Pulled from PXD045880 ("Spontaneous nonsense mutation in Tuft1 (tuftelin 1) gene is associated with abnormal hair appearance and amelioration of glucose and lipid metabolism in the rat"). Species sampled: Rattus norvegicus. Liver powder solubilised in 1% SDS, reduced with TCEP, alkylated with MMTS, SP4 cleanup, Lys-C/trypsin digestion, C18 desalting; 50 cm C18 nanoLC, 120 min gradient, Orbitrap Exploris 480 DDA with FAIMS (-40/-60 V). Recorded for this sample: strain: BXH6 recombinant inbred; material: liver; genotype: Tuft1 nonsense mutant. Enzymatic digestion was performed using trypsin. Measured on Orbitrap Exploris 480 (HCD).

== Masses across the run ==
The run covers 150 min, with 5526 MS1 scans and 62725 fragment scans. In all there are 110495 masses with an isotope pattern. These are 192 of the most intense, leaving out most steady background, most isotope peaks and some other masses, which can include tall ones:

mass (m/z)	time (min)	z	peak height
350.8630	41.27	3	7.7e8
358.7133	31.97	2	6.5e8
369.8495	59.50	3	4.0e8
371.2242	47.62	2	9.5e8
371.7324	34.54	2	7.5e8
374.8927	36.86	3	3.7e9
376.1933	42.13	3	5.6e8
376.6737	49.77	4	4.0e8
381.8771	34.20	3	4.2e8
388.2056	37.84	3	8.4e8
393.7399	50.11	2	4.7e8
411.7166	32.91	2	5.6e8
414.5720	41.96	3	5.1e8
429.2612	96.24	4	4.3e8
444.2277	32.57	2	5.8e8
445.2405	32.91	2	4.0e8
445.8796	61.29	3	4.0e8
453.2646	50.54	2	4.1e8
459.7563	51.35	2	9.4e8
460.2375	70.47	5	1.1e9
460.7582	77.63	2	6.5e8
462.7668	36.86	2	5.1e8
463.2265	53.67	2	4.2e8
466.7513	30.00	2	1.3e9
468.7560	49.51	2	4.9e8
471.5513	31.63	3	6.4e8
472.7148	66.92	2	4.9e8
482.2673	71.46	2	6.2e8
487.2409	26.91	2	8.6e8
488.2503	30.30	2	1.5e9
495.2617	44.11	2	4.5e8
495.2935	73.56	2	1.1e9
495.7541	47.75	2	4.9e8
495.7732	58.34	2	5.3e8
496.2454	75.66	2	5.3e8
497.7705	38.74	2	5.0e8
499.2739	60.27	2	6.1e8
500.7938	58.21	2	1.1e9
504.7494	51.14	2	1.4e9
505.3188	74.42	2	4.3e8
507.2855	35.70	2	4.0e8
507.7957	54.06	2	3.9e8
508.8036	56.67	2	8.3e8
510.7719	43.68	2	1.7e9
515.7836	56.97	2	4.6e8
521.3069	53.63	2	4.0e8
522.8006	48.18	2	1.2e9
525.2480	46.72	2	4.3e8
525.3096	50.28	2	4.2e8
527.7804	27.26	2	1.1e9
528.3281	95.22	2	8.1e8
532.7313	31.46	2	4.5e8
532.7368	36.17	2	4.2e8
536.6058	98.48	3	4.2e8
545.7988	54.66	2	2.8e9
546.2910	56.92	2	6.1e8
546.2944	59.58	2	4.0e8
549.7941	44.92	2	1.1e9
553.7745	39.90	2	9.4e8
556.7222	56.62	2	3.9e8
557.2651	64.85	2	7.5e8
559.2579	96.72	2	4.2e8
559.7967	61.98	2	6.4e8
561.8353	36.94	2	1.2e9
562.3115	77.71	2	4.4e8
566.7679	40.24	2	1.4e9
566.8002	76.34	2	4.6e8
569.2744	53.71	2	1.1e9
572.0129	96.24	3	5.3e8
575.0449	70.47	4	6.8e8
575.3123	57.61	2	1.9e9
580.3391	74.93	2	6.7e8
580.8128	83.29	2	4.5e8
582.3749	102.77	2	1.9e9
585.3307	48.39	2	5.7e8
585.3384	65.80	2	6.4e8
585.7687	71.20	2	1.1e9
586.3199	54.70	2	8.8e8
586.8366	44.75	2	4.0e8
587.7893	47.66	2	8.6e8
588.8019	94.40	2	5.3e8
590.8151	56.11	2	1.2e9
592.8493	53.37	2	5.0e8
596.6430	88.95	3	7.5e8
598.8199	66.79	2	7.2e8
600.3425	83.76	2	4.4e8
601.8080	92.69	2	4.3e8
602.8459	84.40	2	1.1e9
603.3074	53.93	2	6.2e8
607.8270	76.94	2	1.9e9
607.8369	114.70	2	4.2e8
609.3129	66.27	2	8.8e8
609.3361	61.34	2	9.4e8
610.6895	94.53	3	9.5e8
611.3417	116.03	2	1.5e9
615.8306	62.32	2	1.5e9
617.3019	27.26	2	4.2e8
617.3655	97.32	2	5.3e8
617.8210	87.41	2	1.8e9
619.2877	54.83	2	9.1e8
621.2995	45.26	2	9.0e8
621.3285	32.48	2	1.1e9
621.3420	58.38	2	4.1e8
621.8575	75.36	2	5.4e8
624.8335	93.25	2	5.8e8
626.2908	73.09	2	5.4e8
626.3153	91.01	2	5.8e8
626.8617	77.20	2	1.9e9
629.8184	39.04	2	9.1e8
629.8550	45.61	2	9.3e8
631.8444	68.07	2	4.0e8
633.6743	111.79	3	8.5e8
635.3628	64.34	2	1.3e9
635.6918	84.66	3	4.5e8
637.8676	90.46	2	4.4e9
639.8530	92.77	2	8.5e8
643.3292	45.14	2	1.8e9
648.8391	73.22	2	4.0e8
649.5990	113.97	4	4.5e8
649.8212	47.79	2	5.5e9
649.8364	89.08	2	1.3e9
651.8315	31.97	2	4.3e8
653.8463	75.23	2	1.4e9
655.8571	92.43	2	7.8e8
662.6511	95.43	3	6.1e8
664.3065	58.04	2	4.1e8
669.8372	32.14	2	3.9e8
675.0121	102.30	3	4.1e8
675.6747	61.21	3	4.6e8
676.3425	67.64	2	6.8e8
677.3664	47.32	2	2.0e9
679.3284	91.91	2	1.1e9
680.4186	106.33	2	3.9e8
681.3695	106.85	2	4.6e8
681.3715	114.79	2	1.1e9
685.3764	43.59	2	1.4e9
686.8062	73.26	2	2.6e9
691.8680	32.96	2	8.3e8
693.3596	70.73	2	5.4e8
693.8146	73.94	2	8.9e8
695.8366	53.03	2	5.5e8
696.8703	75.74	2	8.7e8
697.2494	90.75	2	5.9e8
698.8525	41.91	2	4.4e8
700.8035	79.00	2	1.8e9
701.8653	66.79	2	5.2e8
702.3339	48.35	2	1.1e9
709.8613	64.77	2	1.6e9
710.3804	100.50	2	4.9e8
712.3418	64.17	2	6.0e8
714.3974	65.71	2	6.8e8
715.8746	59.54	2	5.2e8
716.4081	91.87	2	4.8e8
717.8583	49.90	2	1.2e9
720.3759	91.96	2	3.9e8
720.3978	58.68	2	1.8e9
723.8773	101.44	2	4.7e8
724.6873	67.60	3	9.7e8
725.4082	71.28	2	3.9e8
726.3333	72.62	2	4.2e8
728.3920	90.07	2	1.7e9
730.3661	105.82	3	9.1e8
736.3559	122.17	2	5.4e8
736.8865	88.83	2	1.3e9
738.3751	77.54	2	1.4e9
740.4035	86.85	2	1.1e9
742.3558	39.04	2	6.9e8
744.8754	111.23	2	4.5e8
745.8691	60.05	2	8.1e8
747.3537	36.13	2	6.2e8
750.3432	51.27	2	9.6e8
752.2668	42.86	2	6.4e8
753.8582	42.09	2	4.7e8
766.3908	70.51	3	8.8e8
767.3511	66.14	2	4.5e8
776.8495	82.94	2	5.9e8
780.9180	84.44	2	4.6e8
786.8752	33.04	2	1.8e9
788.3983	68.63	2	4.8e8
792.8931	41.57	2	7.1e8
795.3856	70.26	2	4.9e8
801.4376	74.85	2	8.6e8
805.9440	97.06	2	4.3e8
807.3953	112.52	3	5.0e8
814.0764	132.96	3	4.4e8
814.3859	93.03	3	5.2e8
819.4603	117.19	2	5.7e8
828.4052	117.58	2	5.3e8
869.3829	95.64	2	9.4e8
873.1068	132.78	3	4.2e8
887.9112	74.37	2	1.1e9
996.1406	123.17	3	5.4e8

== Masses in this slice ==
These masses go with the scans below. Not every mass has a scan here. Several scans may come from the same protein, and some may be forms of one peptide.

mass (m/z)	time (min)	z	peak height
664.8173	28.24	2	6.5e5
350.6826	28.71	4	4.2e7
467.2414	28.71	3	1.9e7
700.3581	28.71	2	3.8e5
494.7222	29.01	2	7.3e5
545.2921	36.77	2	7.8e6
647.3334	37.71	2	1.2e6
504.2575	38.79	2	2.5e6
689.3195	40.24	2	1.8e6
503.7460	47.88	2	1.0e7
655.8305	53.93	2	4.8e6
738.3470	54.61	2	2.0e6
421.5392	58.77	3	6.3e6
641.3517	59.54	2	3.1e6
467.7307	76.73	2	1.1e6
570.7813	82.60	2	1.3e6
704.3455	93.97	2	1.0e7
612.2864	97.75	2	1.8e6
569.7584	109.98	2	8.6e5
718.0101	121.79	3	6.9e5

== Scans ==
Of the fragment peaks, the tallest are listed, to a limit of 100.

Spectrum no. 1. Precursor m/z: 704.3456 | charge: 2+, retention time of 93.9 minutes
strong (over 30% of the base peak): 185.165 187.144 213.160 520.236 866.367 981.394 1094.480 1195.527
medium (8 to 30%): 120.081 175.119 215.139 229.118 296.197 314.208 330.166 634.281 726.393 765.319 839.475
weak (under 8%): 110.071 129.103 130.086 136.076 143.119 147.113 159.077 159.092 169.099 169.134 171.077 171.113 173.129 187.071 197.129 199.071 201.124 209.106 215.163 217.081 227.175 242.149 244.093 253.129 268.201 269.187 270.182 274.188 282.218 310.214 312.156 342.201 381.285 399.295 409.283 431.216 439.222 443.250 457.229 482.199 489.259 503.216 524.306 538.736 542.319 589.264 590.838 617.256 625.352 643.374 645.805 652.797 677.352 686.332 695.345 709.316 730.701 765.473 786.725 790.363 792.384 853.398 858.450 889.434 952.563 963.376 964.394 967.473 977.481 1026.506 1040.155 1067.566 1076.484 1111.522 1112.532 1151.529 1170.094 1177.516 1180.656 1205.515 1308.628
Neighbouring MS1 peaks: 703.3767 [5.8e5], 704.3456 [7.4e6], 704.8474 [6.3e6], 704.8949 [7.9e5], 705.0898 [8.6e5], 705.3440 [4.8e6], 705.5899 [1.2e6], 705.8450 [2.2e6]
Candidate: VLTLDTMNPC[Methylthio]VR - 99%
Fragment assignments: {"981.394": "y8", "1195.527": "y10", "185.165": "a2", "866.367": "y7", "213.160": "b2", "1094.480": "y9", "187.144": "internal-LT-CO", "520.236": "y4", "634.281": "y5", "314.208": "b3", "765.319": "y6", "215.139": "internal-LT", "296.197": "b3-H2O", "330.166": "internal-TLD", "175.119": "y1", "229.118": "internal-LD", "199.071": "internal-DT-H2O", "645.805": "y11-H2O++", "201.124": "internal-LD-CO", "695.345": "precursor-H2O++", "1177.516": "y10-H2O", "589.264": "y10-H2O++", "409.283": "b4-H2O", "197.129": "internal-LT-H2O", "503.216": "y4-NH3", "542.319": "b5", "431.216": "internal-TLDT", "217.081": "internal-DT", "443.250": "internal-LTLD", "482.199": "y8-H2O++", "625.352": "b6-H2O", "538.736": "y9-H2O++", "524.306": "b5-H2O", "312.156": "internal-TLD-H2O", "274.188": "y2", "617.256": "y5-NH3"}

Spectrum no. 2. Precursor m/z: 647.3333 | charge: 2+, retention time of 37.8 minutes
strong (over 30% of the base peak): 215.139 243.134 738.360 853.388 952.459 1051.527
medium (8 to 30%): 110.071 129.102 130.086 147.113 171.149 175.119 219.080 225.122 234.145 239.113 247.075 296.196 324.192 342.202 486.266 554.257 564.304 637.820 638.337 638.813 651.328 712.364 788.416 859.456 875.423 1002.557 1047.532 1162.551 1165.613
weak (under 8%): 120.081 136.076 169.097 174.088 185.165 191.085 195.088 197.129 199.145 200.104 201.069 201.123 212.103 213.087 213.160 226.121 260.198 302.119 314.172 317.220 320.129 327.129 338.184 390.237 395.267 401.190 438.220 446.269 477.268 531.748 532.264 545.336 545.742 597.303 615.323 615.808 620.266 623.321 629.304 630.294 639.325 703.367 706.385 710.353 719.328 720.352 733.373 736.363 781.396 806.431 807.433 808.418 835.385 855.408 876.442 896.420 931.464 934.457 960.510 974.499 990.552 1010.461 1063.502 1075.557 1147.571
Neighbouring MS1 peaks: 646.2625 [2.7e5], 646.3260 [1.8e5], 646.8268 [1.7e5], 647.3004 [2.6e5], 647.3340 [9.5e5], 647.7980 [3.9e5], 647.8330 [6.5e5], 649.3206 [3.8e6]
Candidate: ELVVDSSSSGVSK - 99%
Fragment assignments: {"853.388": "y9", "952.459": "y10", "243.134": "b2", "215.139": "a2", "738.360": "y8", "1051.527": "y11", "129.102": "y1-H2O", "342.202": "b3", "324.192": "b3-H2O", "147.113": "y1", "171.149": "internal-VV-CO", "651.328": "y7", "225.122": "b2-H2O", "234.145": "y2", "638.813": "precursor-NH3++", "564.304": "y6", "130.086": "y1-NH3", "199.145": "internal-VV", "185.165": "internal-LV-CO", "835.385": "y9-H2O", "477.268": "y5", "934.457": "y10-H2O", "390.237": "y4", "213.160": "internal-LV", "720.352": "y8-H2O", "314.172": "internal-VVD"}

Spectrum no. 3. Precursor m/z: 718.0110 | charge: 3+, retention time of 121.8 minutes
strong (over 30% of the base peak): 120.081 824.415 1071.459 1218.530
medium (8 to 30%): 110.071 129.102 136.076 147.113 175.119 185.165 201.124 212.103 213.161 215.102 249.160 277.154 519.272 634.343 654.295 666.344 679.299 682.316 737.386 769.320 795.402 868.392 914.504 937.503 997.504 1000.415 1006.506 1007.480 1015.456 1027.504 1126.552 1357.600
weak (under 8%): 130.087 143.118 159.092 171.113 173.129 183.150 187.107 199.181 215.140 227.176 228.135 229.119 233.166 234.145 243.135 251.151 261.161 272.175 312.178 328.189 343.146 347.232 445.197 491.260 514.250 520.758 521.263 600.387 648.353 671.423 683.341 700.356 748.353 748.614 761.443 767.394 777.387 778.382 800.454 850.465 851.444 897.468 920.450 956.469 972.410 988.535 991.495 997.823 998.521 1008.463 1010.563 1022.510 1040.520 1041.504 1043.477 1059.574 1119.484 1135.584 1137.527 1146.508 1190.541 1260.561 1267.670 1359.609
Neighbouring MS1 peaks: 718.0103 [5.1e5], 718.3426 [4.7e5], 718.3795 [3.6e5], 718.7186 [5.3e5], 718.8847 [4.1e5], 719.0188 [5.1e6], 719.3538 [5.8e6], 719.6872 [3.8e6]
Candidate: IYFGSNIPNMFVDSSC[Methylthio]ALK - 90%
Fragment assignments: {"120.081": "F immonium", "868.392": "y8", "769.320": "y7", "136.076": "Y immonium", "1015.456": "y9", "795.402": "b7", "249.160": "a2", "1357.600": "y12", "654.295": "y6", "147.113": "y1", "129.102": "y1-H2O", "277.154": "b2", "682.316": "b6", "1006.506": "b9", "679.299": "y12++", "1146.508": "y10", "778.382": "b7-NH3", "1137.527": "b10", "343.146": "internal-PNM", "130.087": "y1-NH3", "1260.561": "y11", "777.387": "b7-H2O"}

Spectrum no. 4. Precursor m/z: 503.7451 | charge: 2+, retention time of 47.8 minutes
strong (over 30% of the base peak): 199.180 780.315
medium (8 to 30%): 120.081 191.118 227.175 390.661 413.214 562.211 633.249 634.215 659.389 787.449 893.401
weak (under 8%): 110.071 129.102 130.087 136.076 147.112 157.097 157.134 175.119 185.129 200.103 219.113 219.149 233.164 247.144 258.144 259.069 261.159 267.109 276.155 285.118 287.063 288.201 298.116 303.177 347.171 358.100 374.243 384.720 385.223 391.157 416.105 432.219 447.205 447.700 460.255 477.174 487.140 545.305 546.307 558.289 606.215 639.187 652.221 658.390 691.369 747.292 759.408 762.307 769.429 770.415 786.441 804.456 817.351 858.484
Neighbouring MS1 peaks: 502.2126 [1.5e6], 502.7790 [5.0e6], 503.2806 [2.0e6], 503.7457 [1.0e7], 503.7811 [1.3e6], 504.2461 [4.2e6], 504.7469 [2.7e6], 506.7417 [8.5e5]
Candidate: LIFAC[Methylthio]HEK - 99%
Fragment assignments: {"780.315": "y6", "199.180": "a2", "120.081": "F immonium", "227.175": "b2", "633.249": "y5", "562.211": "y4", "893.401": "y7", "191.118": "internal-FA-CO", "413.214": "y3", "390.661": "y6++", "219.113": "internal-FA", "110.071": "H immonium", "762.307": "y6-H2O", "487.140": "internal-AC[Methylthio]HE", "267.109": "internal-HE", "447.205": "y7++", "276.155": "y2", "416.105": "internal-C[Methylthio]HE", "147.112": "y1", "233.164": "internal-IF-CO", "358.100": "internal-AC[Methylthio]H", "287.063": "internal-C[Methylthio]H", "261.159": "internal-IF", "258.144": "y2-H2O", "129.102": "y1-H2O", "259.069": "internal-C[Methylthio]H-CO", "130.087": "y1-NH3", "374.243": "b3"}

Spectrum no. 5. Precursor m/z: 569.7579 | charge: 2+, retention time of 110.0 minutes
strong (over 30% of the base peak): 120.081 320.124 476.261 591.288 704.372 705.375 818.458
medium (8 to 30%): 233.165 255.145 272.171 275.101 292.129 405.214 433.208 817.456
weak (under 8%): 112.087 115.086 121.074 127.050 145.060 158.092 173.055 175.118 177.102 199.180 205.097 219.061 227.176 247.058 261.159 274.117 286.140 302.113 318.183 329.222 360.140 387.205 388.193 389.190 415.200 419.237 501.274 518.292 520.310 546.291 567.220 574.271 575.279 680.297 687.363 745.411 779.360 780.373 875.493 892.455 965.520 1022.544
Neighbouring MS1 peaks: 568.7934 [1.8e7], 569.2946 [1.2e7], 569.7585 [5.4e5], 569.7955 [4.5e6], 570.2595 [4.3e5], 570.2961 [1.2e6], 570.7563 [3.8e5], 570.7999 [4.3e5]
Candidate: C[Methylthio]PIVLC[Methylthio]GWR - 90%
Fragment assignments: {"175.118": "y1", "680.297": "y5", "779.360": "y6", "892.455": "y7", "360.140": "b3", "219.061": "a2", "567.220": "y4", "247.058": "b2", "158.092": "y1-NH3", "112.087": "R-NH3 immonium"}

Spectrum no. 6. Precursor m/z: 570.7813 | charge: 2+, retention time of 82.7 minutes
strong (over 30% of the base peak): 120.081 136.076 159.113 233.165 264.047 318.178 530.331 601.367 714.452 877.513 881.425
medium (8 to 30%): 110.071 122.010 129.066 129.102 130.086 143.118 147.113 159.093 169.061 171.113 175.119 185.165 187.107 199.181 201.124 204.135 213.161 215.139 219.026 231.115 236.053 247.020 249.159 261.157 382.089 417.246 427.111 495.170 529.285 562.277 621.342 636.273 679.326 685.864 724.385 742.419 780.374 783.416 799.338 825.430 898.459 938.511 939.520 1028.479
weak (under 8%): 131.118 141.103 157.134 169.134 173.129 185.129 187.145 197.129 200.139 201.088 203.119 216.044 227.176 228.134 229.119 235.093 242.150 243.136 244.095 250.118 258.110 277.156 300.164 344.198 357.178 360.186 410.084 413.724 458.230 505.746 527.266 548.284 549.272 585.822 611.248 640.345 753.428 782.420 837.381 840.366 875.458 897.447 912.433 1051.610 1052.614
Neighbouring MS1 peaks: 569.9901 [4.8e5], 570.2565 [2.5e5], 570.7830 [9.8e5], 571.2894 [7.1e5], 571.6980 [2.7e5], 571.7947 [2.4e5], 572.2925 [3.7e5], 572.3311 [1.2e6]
Candidate: C[Methylthio]NYLALVGGGK - 99%
Fragment assignments: {"601.367": "y7", "264.047": "b2", "714.452": "y8", "136.076": "Y immonium", "318.178": "y4", "877.513": "y9", "530.331": "y6", "417.246": "y5", "129.102": "y1-H2O", "427.111": "b3", "247.020": "b2-NH3", "122.010": "a1", "261.157": "y3", "147.113": "y1", "187.107": "y2-NH3", "130.086": "y1-NH3", "204.135": "y2", "236.053": "a2", "410.084": "b3-NH3"}

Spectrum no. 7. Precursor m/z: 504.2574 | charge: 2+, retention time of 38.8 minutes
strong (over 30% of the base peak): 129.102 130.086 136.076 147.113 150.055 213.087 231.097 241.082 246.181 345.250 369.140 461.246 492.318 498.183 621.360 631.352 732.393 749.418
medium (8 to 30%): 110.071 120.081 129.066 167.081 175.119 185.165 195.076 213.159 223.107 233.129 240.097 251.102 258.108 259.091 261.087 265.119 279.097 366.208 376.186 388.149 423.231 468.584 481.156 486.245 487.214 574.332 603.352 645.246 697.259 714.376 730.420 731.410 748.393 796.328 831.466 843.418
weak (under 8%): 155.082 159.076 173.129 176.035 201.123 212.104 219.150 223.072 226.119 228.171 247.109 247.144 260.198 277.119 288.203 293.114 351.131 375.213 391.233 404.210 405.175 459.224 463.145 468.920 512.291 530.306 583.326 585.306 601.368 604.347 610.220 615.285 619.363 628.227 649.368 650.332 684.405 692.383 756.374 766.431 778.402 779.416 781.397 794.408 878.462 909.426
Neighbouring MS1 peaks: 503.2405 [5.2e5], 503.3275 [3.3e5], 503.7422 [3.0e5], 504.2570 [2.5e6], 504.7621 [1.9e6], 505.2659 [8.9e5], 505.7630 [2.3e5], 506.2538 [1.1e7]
Candidate: EEQEFVVK - 99%
Fragment assignments: {"147.113": "y1", "246.181": "y2", "241.082": "b2-H2O", "621.360": "y5", "129.102": "y1-H2O", "749.418": "y6", "732.393": "y6-NH3", "492.318": "y4", "369.140": "b3-H2O", "130.086": "y1-NH3", "345.250": "y3", "498.183": "b4-H2O", "231.097": "a2", "258.108": "internal-EQ", "120.081": "F immonium", "366.208": "y6-H2O++", "603.352": "y5-H2O", "259.091": "b2", "240.097": "internal-EQ-H2O", "731.410": "y6-H2O", "645.246": "b5-H2O", "376.186": "internal-EFV", "247.144": "internal-FV", "405.175": "internal-QEF", "277.119": "internal-EF", "228.171": "y2-H2O", "878.462": "y7", "375.213": "y6++", "219.150": "internal-FV-CO"}

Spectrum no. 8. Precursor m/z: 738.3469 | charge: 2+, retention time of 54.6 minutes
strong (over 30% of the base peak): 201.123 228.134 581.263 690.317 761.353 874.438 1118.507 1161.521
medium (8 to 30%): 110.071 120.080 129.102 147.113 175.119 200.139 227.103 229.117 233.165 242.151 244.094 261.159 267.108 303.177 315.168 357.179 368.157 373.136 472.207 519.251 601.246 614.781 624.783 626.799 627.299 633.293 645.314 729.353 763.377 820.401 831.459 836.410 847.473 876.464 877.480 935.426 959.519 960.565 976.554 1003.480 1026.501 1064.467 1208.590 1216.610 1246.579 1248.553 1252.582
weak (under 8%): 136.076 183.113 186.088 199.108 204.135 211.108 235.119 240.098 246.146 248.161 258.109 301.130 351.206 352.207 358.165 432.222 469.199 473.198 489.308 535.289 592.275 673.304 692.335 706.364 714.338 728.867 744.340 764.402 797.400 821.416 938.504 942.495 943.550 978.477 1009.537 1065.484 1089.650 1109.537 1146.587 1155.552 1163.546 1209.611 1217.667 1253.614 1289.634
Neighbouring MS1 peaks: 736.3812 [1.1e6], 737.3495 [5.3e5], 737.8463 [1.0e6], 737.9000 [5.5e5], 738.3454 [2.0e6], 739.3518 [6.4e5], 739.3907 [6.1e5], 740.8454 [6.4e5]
Candidate: NLSPEDGGSIEAMR - 99%
Fragment assignments: {"1161.521": "y11", "228.134": "b2", "581.263": "y11++", "1248.553": "y12", "200.139": "a2", "175.119": "y1", "820.401": "y8", "935.426": "y9", "624.783": "y12++", "763.377": "y7", "315.168": "b3", "1064.467": "y10", "211.108": "b2-NH3"}
Probably co-isolated: DLQDELAGNSEQR [z=2] - b2 229.117, y2 303.177, b3 357.179, y3 432.222, b4 472.207, y4 519.251, b5 601.246, y5 633.293, y6 690.317, y7 761.353, y8 874.438, y9 1003.480, y10 1118.507

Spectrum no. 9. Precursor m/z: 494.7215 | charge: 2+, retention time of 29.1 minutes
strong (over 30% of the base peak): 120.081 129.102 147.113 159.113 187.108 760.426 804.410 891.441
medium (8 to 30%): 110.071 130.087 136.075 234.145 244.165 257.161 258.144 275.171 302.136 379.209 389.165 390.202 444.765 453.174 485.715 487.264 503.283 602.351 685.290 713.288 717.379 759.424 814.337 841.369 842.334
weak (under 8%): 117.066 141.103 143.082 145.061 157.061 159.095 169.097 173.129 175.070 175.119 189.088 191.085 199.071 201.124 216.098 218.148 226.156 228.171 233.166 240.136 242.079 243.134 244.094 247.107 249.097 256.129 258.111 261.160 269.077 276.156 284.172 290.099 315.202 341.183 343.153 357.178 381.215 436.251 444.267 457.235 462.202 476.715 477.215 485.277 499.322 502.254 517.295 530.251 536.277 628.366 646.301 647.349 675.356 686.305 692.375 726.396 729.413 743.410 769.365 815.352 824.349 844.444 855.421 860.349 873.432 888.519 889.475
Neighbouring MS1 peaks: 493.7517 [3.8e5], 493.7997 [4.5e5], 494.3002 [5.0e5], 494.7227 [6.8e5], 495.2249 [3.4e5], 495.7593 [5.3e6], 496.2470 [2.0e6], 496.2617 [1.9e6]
Candidate: FC[Methylthio]RPYEK - 98%
Fragment assignments: {"129.102": "y1-H2O", "120.081": "F immonium", "147.113": "y1", "842.334": "b6", "130.087": "y1-NH3", "258.144": "y2-H2O", "814.337": "a6", "841.369": "y6", "713.288": "b5", "485.715": "precursor-H2O++", "136.075": "Y immonium", "685.290": "a5", "453.174": "b3", "269.077": "a2", "824.349": "y6-NH3", "536.277": "y4", "692.375": "y5", "276.156": "y2"}

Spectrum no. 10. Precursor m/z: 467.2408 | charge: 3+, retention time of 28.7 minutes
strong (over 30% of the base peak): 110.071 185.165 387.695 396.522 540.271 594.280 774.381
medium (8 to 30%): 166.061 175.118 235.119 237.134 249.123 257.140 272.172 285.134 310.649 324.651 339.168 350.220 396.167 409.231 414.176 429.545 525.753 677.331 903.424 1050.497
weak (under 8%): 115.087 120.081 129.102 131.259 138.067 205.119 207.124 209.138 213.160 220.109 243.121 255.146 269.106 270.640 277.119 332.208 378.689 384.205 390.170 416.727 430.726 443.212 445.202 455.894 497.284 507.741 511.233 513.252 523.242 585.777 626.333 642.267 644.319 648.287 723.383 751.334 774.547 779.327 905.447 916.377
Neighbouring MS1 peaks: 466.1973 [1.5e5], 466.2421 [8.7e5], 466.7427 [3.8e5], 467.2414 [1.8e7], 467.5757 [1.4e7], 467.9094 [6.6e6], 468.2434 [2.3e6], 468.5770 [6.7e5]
Candidate: LVHFEPHMHPR - 99%
Fragment assignments: {"396.522": "y9+++", "110.071": "H immonium", "387.695": "y6++", "185.165": "a2", "594.280": "y9++", "774.381": "y6", "540.271": "y4", "409.231": "y3", "272.172": "y2", "285.134": "internal-HF", "396.167": "internal-HFE-H2O", "525.753": "y8++", "903.424": "y7", "414.176": "internal-HFE", "339.168": "y5++", "1050.497": "y8", "429.545": "y10+++", "350.220": "b3", "235.119": "internal-PH", "257.140": "internal-HF-CO", "175.118": "y1", "677.331": "y5", "237.134": "internal-VH", "249.123": "internal-FE-CO", "443.212": "y7-H2O++", "626.333": "b5", "270.640": "y4++", "213.160": "b2", "205.119": "y3++", "255.146": "y2-NH3", "430.726": "b7++", "277.119": "internal-FE", "332.208": "b3-H2O", "120.081": "F immonium", "511.233": "internal-HFEP", "207.124": "internal-PH-CO", "723.383": "b6", "497.284": "b4", "269.106": "internal-HM", "384.205": "internal-VHF", "209.138": "internal-VH-CO", "523.242": "y4-NH3"}

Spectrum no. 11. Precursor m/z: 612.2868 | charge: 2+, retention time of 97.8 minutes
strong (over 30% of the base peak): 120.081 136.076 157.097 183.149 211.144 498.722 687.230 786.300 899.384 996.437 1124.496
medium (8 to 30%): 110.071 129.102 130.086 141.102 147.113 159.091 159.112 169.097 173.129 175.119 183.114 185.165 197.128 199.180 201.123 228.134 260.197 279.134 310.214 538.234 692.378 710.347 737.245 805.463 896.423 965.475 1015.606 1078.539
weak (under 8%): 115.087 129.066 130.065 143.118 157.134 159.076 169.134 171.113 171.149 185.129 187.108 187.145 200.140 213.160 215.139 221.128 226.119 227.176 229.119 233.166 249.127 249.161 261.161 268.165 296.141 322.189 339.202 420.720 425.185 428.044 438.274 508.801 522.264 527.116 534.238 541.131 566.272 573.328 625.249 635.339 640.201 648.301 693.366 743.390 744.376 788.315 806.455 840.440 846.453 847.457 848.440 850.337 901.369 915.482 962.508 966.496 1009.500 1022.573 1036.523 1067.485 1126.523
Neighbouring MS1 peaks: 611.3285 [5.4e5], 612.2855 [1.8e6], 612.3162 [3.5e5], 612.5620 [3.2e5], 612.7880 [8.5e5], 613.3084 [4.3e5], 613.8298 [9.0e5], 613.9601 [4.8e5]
Candidate: VGAPLVC[Methylthio]C[Methylthio]EIK - 99%
Fragment assignments: {"498.722": "y8++", "786.300": "y6", "157.097": "b2", "996.437": "y8", "183.149": "internal-PL-CO", "899.384": "y7", "211.144": "internal-PL", "687.230": "y5", "1124.496": "y10", "228.134": "b3", "147.113": "y1", "129.102": "a2", "260.197": "y2", "310.214": "internal-PLV", "737.245": "internal-PLVC[Methylthio]C[Methylthio]E", "130.086": "y1-NH3", "185.165": "internal-LV-CO", "169.097": "internal-AP", "141.102": "internal-AP-CO", "538.234": "y4", "428.044": "internal-C[Methylthio]C[Methylthio]E", "213.160": "internal-LV", "541.131": "internal-C[Methylthio]C[Methylthio]EI", "200.140": "a3", "226.119": "internal-GAP", "129.066": "internal-GA", "534.238": "y9++", "438.274": "b5", "339.202": "internal-GAPL"}

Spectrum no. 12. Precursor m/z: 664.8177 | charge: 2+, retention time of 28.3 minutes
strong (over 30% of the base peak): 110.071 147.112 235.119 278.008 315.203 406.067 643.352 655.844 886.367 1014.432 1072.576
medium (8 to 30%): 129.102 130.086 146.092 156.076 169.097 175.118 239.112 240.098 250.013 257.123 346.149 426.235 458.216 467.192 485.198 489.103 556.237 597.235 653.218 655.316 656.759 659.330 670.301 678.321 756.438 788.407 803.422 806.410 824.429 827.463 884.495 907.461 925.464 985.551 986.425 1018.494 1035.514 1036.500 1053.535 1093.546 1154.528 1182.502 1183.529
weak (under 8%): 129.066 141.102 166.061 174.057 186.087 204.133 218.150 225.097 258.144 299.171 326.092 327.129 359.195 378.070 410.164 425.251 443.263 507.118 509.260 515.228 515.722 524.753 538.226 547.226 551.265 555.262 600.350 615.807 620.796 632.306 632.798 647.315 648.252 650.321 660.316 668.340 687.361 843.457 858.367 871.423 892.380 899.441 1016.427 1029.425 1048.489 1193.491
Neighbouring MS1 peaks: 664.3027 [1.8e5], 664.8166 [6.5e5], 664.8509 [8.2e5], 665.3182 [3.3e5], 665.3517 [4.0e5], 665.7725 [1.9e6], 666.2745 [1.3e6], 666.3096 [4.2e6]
Candidate: [Acetyl]-MQRPDSEQPAK - 99%
Fragment assignments: {"1014.432": "b8", "315.203": "y3", "886.367": "b7", "147.112": "y1", "129.102": "y1-H2O", "670.301": "b5", "1182.502": "b10", "556.237": "b9++", "458.216": "b3", "130.086": "y1-NH3", "659.330": "y6", "426.235": "y4-NH3", "1154.528": "a10", "871.423": "y8", "218.150": "y2", "174.057": "b1", "425.251": "y4-H2O", "443.263": "y4", "555.262": "b4"}
Probably co-isolated: QQSTGAIPATQAR [z=2] - y1 175.118, b2 257.123, y6 643.352, y7 756.438, y9 884.495, y11 1072.576

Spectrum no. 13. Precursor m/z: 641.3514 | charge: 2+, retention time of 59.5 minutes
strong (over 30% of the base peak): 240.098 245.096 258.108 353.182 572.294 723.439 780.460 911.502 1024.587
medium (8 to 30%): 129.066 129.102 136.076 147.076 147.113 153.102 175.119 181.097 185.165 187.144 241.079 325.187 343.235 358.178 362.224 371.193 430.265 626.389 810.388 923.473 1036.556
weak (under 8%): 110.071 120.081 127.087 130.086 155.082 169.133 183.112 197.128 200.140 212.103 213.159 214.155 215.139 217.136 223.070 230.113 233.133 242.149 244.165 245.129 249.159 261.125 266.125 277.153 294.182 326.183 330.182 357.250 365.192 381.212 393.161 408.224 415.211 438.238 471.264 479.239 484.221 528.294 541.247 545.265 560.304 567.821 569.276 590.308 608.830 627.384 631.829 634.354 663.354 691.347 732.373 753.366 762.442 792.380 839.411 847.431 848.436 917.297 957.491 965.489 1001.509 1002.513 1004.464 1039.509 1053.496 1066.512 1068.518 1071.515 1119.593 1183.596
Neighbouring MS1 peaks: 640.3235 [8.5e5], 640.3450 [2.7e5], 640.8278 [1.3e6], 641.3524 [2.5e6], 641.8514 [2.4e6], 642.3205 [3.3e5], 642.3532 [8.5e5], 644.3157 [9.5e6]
Candidate: EQIMGPPVSPVK - 99%
Fragment assignments: {"780.460": "y8", "911.502": "y9", "258.108": "b2", "723.439": "y7", "240.098": "b2-H2O", "1024.587": "y10", "353.182": "b3-H2O", "371.193": "b3", "343.235": "y3", "430.265": "y4", "147.113": "y1", "626.389": "y6", "362.224": "y7++", "241.079": "b2-NH3", "129.102": "y1-H2O", "294.182": "internal-PPV", "169.133": "internal-PV-CO", "197.128": "internal-PV", "130.086": "y1-NH3", "753.366": "b7", "484.221": "b4-H2O", "381.212": "internal-PPVS", "541.247": "b5-H2O", "230.113": "a2", "155.082": "internal-GP", "567.821": "y11-H2O++", "127.087": "internal-GP-CO", "214.155": "internal-QI-CO", "242.149": "internal-QI"}

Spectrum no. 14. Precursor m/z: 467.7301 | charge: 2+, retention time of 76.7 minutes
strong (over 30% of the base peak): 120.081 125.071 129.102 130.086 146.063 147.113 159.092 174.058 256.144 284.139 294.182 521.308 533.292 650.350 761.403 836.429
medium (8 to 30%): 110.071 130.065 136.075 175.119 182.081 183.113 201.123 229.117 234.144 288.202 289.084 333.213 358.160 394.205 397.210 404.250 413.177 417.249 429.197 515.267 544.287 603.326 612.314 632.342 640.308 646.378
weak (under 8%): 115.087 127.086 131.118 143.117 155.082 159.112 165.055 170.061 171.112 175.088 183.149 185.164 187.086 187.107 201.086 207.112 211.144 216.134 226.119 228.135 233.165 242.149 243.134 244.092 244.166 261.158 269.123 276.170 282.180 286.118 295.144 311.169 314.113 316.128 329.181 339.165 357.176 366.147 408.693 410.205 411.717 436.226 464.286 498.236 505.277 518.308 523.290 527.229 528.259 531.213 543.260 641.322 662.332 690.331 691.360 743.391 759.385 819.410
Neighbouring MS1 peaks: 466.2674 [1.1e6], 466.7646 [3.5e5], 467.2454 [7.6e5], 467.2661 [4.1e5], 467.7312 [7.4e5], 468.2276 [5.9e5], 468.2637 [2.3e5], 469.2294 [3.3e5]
Candidate: [Acetyl]-MDLEAVSK - 99%
Fragment assignments: {"146.063": "a1", "761.403": "y7", "147.113": "y1", "174.058": "b1", "129.102": "y1-H2O", "130.086": "y1-NH3", "533.292": "y5", "234.144": "y2", "646.378": "y6", "429.197": "internal-DLEA", "404.250": "y4", "333.213": "y3", "358.160": "internal-DLE", "289.084": "b2", "743.391": "y7-H2O", "531.213": "b4", "216.134": "y2-H2O"}

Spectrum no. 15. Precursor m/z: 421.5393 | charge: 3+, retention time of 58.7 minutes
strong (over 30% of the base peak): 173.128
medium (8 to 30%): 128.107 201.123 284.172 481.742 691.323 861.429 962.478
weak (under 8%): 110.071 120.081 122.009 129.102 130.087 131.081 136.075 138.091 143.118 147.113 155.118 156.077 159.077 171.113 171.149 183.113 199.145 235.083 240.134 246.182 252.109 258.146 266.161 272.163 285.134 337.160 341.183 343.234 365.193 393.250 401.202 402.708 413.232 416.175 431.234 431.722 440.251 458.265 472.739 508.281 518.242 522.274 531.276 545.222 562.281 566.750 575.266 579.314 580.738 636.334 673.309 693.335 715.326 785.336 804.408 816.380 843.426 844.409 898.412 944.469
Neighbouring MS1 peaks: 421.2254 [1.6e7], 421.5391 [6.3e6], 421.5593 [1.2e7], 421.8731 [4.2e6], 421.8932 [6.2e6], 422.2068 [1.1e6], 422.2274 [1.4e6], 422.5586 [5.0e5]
Candidate: LNHLC[Methylthio]GADFVK - 90%
Fragment assignments: {"110.071": "H immonium", "147.113": "y1", "562.281": "y5-NH3", "129.102": "y1-H2O", "120.081": "F immonium", "365.193": "b3", "130.087": "y1-NH3", "785.336": "y7", "636.334": "y6", "898.412": "y8", "508.281": "y4", "246.182": "y2", "575.266": "y10++", "518.242": "y9++", "393.250": "y3", "579.314": "y5", "566.750": "y10-NH3++"}
Probably co-isolated: TVVTGIEMFHK [z=3] - b2 201.123, y2 284.172, b5 458.265, y5 691.323, y6 804.408, y7 861.429, y8 962.478

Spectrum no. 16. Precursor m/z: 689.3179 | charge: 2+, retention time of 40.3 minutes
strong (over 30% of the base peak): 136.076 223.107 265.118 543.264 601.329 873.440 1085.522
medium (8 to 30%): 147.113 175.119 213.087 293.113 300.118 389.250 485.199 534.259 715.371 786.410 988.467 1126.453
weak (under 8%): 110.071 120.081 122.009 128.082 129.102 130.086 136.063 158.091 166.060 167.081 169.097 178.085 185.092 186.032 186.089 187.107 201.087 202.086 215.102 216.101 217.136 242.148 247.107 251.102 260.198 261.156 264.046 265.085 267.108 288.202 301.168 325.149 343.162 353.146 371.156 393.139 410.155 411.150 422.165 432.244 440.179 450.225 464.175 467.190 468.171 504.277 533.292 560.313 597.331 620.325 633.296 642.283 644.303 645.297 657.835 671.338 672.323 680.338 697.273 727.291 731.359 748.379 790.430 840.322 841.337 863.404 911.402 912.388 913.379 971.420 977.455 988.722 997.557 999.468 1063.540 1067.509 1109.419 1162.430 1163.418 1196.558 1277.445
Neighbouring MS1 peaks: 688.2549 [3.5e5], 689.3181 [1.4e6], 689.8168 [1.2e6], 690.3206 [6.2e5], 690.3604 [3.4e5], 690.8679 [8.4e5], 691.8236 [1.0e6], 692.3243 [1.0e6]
Candidate: YEPDSANPDTLR - 99%
Fragment assignments: {"543.264": "y10++", "1085.522": "y10", "601.329": "y5", "265.118": "a2", "136.076": "Y immonium", "873.440": "y8", "988.467": "y9", "715.371": "y6", "293.113": "b2", "213.087": "internal-PD", "534.259": "y10-H2O++", "786.410": "y7", "485.199": "internal-PDSAN", "389.250": "y3", "300.118": "internal-PDS", "175.119": "y1", "185.092": "internal-PD-CO", "371.156": "internal-PDSA", "504.277": "y4", "158.091": "y1-NH3", "288.202": "y2", "1067.509": "y10-H2O", "1196.558": "y11-H2O", "186.089": "internal-AN"}
Probably co-isolated: SYC[Methylthio]NDQSTGDIK [z=2] - y1 147.113, b2 251.102, y2 260.198, y4 432.244, y5 533.292, y6 620.325, y7 748.379, y8 863.404, y9 977.455, y10 1126.453

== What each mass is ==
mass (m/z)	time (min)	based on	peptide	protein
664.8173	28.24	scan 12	[Acetyl]-MQRPDSEQPAK	Samhd1
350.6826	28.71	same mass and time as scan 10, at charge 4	LVHFEPHMHPR	Mtarc1
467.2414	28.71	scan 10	LVHFEPHMHPR	Mtarc1
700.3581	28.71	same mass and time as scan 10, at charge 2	LVHFEPHMHPR	Mtarc1
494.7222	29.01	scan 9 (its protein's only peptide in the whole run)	FC[Methylthio]RPYEK	Defa8 (rests on one peptide)
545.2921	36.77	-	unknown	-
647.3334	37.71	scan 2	ELVVDSSSSGVSK	Larp7
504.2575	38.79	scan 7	EEQEFVVK	Asgr2
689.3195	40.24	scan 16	YEPDSANPDTLR	Nsun2
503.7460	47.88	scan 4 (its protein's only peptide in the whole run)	LIFAC[Methylthio]HEK	S100a9 (rests on one peptide)
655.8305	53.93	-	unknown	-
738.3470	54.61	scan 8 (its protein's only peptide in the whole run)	NLSPEDGGSIEAMR	Wdr36 (rests on one peptide)
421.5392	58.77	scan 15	LNHLC[Methylthio]GADFVK	Pgm3
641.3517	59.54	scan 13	EQIMGPPVSPVK	Samhd1
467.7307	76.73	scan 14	[Acetyl]-MDLEAVSK	Pgm3
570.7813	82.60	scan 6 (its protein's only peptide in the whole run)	C[Methylthio]NYLALVGGGK	Wdr45b (rests on one peptide)
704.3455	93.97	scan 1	VLTLDTMNPC[Methylthio]VR	Gpt
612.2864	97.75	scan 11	VGAPLVC[Methylthio]C[Methylthio]EIK	Acsl3
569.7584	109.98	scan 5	C[Methylthio]PIVLC[Methylthio]GWR	Nsun2
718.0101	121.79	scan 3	IYFGSNIPNMFVDSSC[Methylthio]ALK	Erlin1

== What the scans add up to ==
- Scans 5 and 16: 2 peptides of tRNA (cytosine(34)-C(5))-methyltransferase (Nsun2, D4A3S8). These scans cover residues 685-705 of its 782 residues.
- Scans 12 and 13: 2 peptides of Deoxynucleoside triphosphate triphosphohydrolase SAMHD1 (Samhd1, D3Z898). These scans cover residues 1-11 and 269-280 of its 620 residues.
- Scans 14 and 15: 2 peptides of Phosphoacetylglucosamine mutase (Pgm3, A6I1U8). These scans cover residues 1-8 and 245-255 of its 552 residues.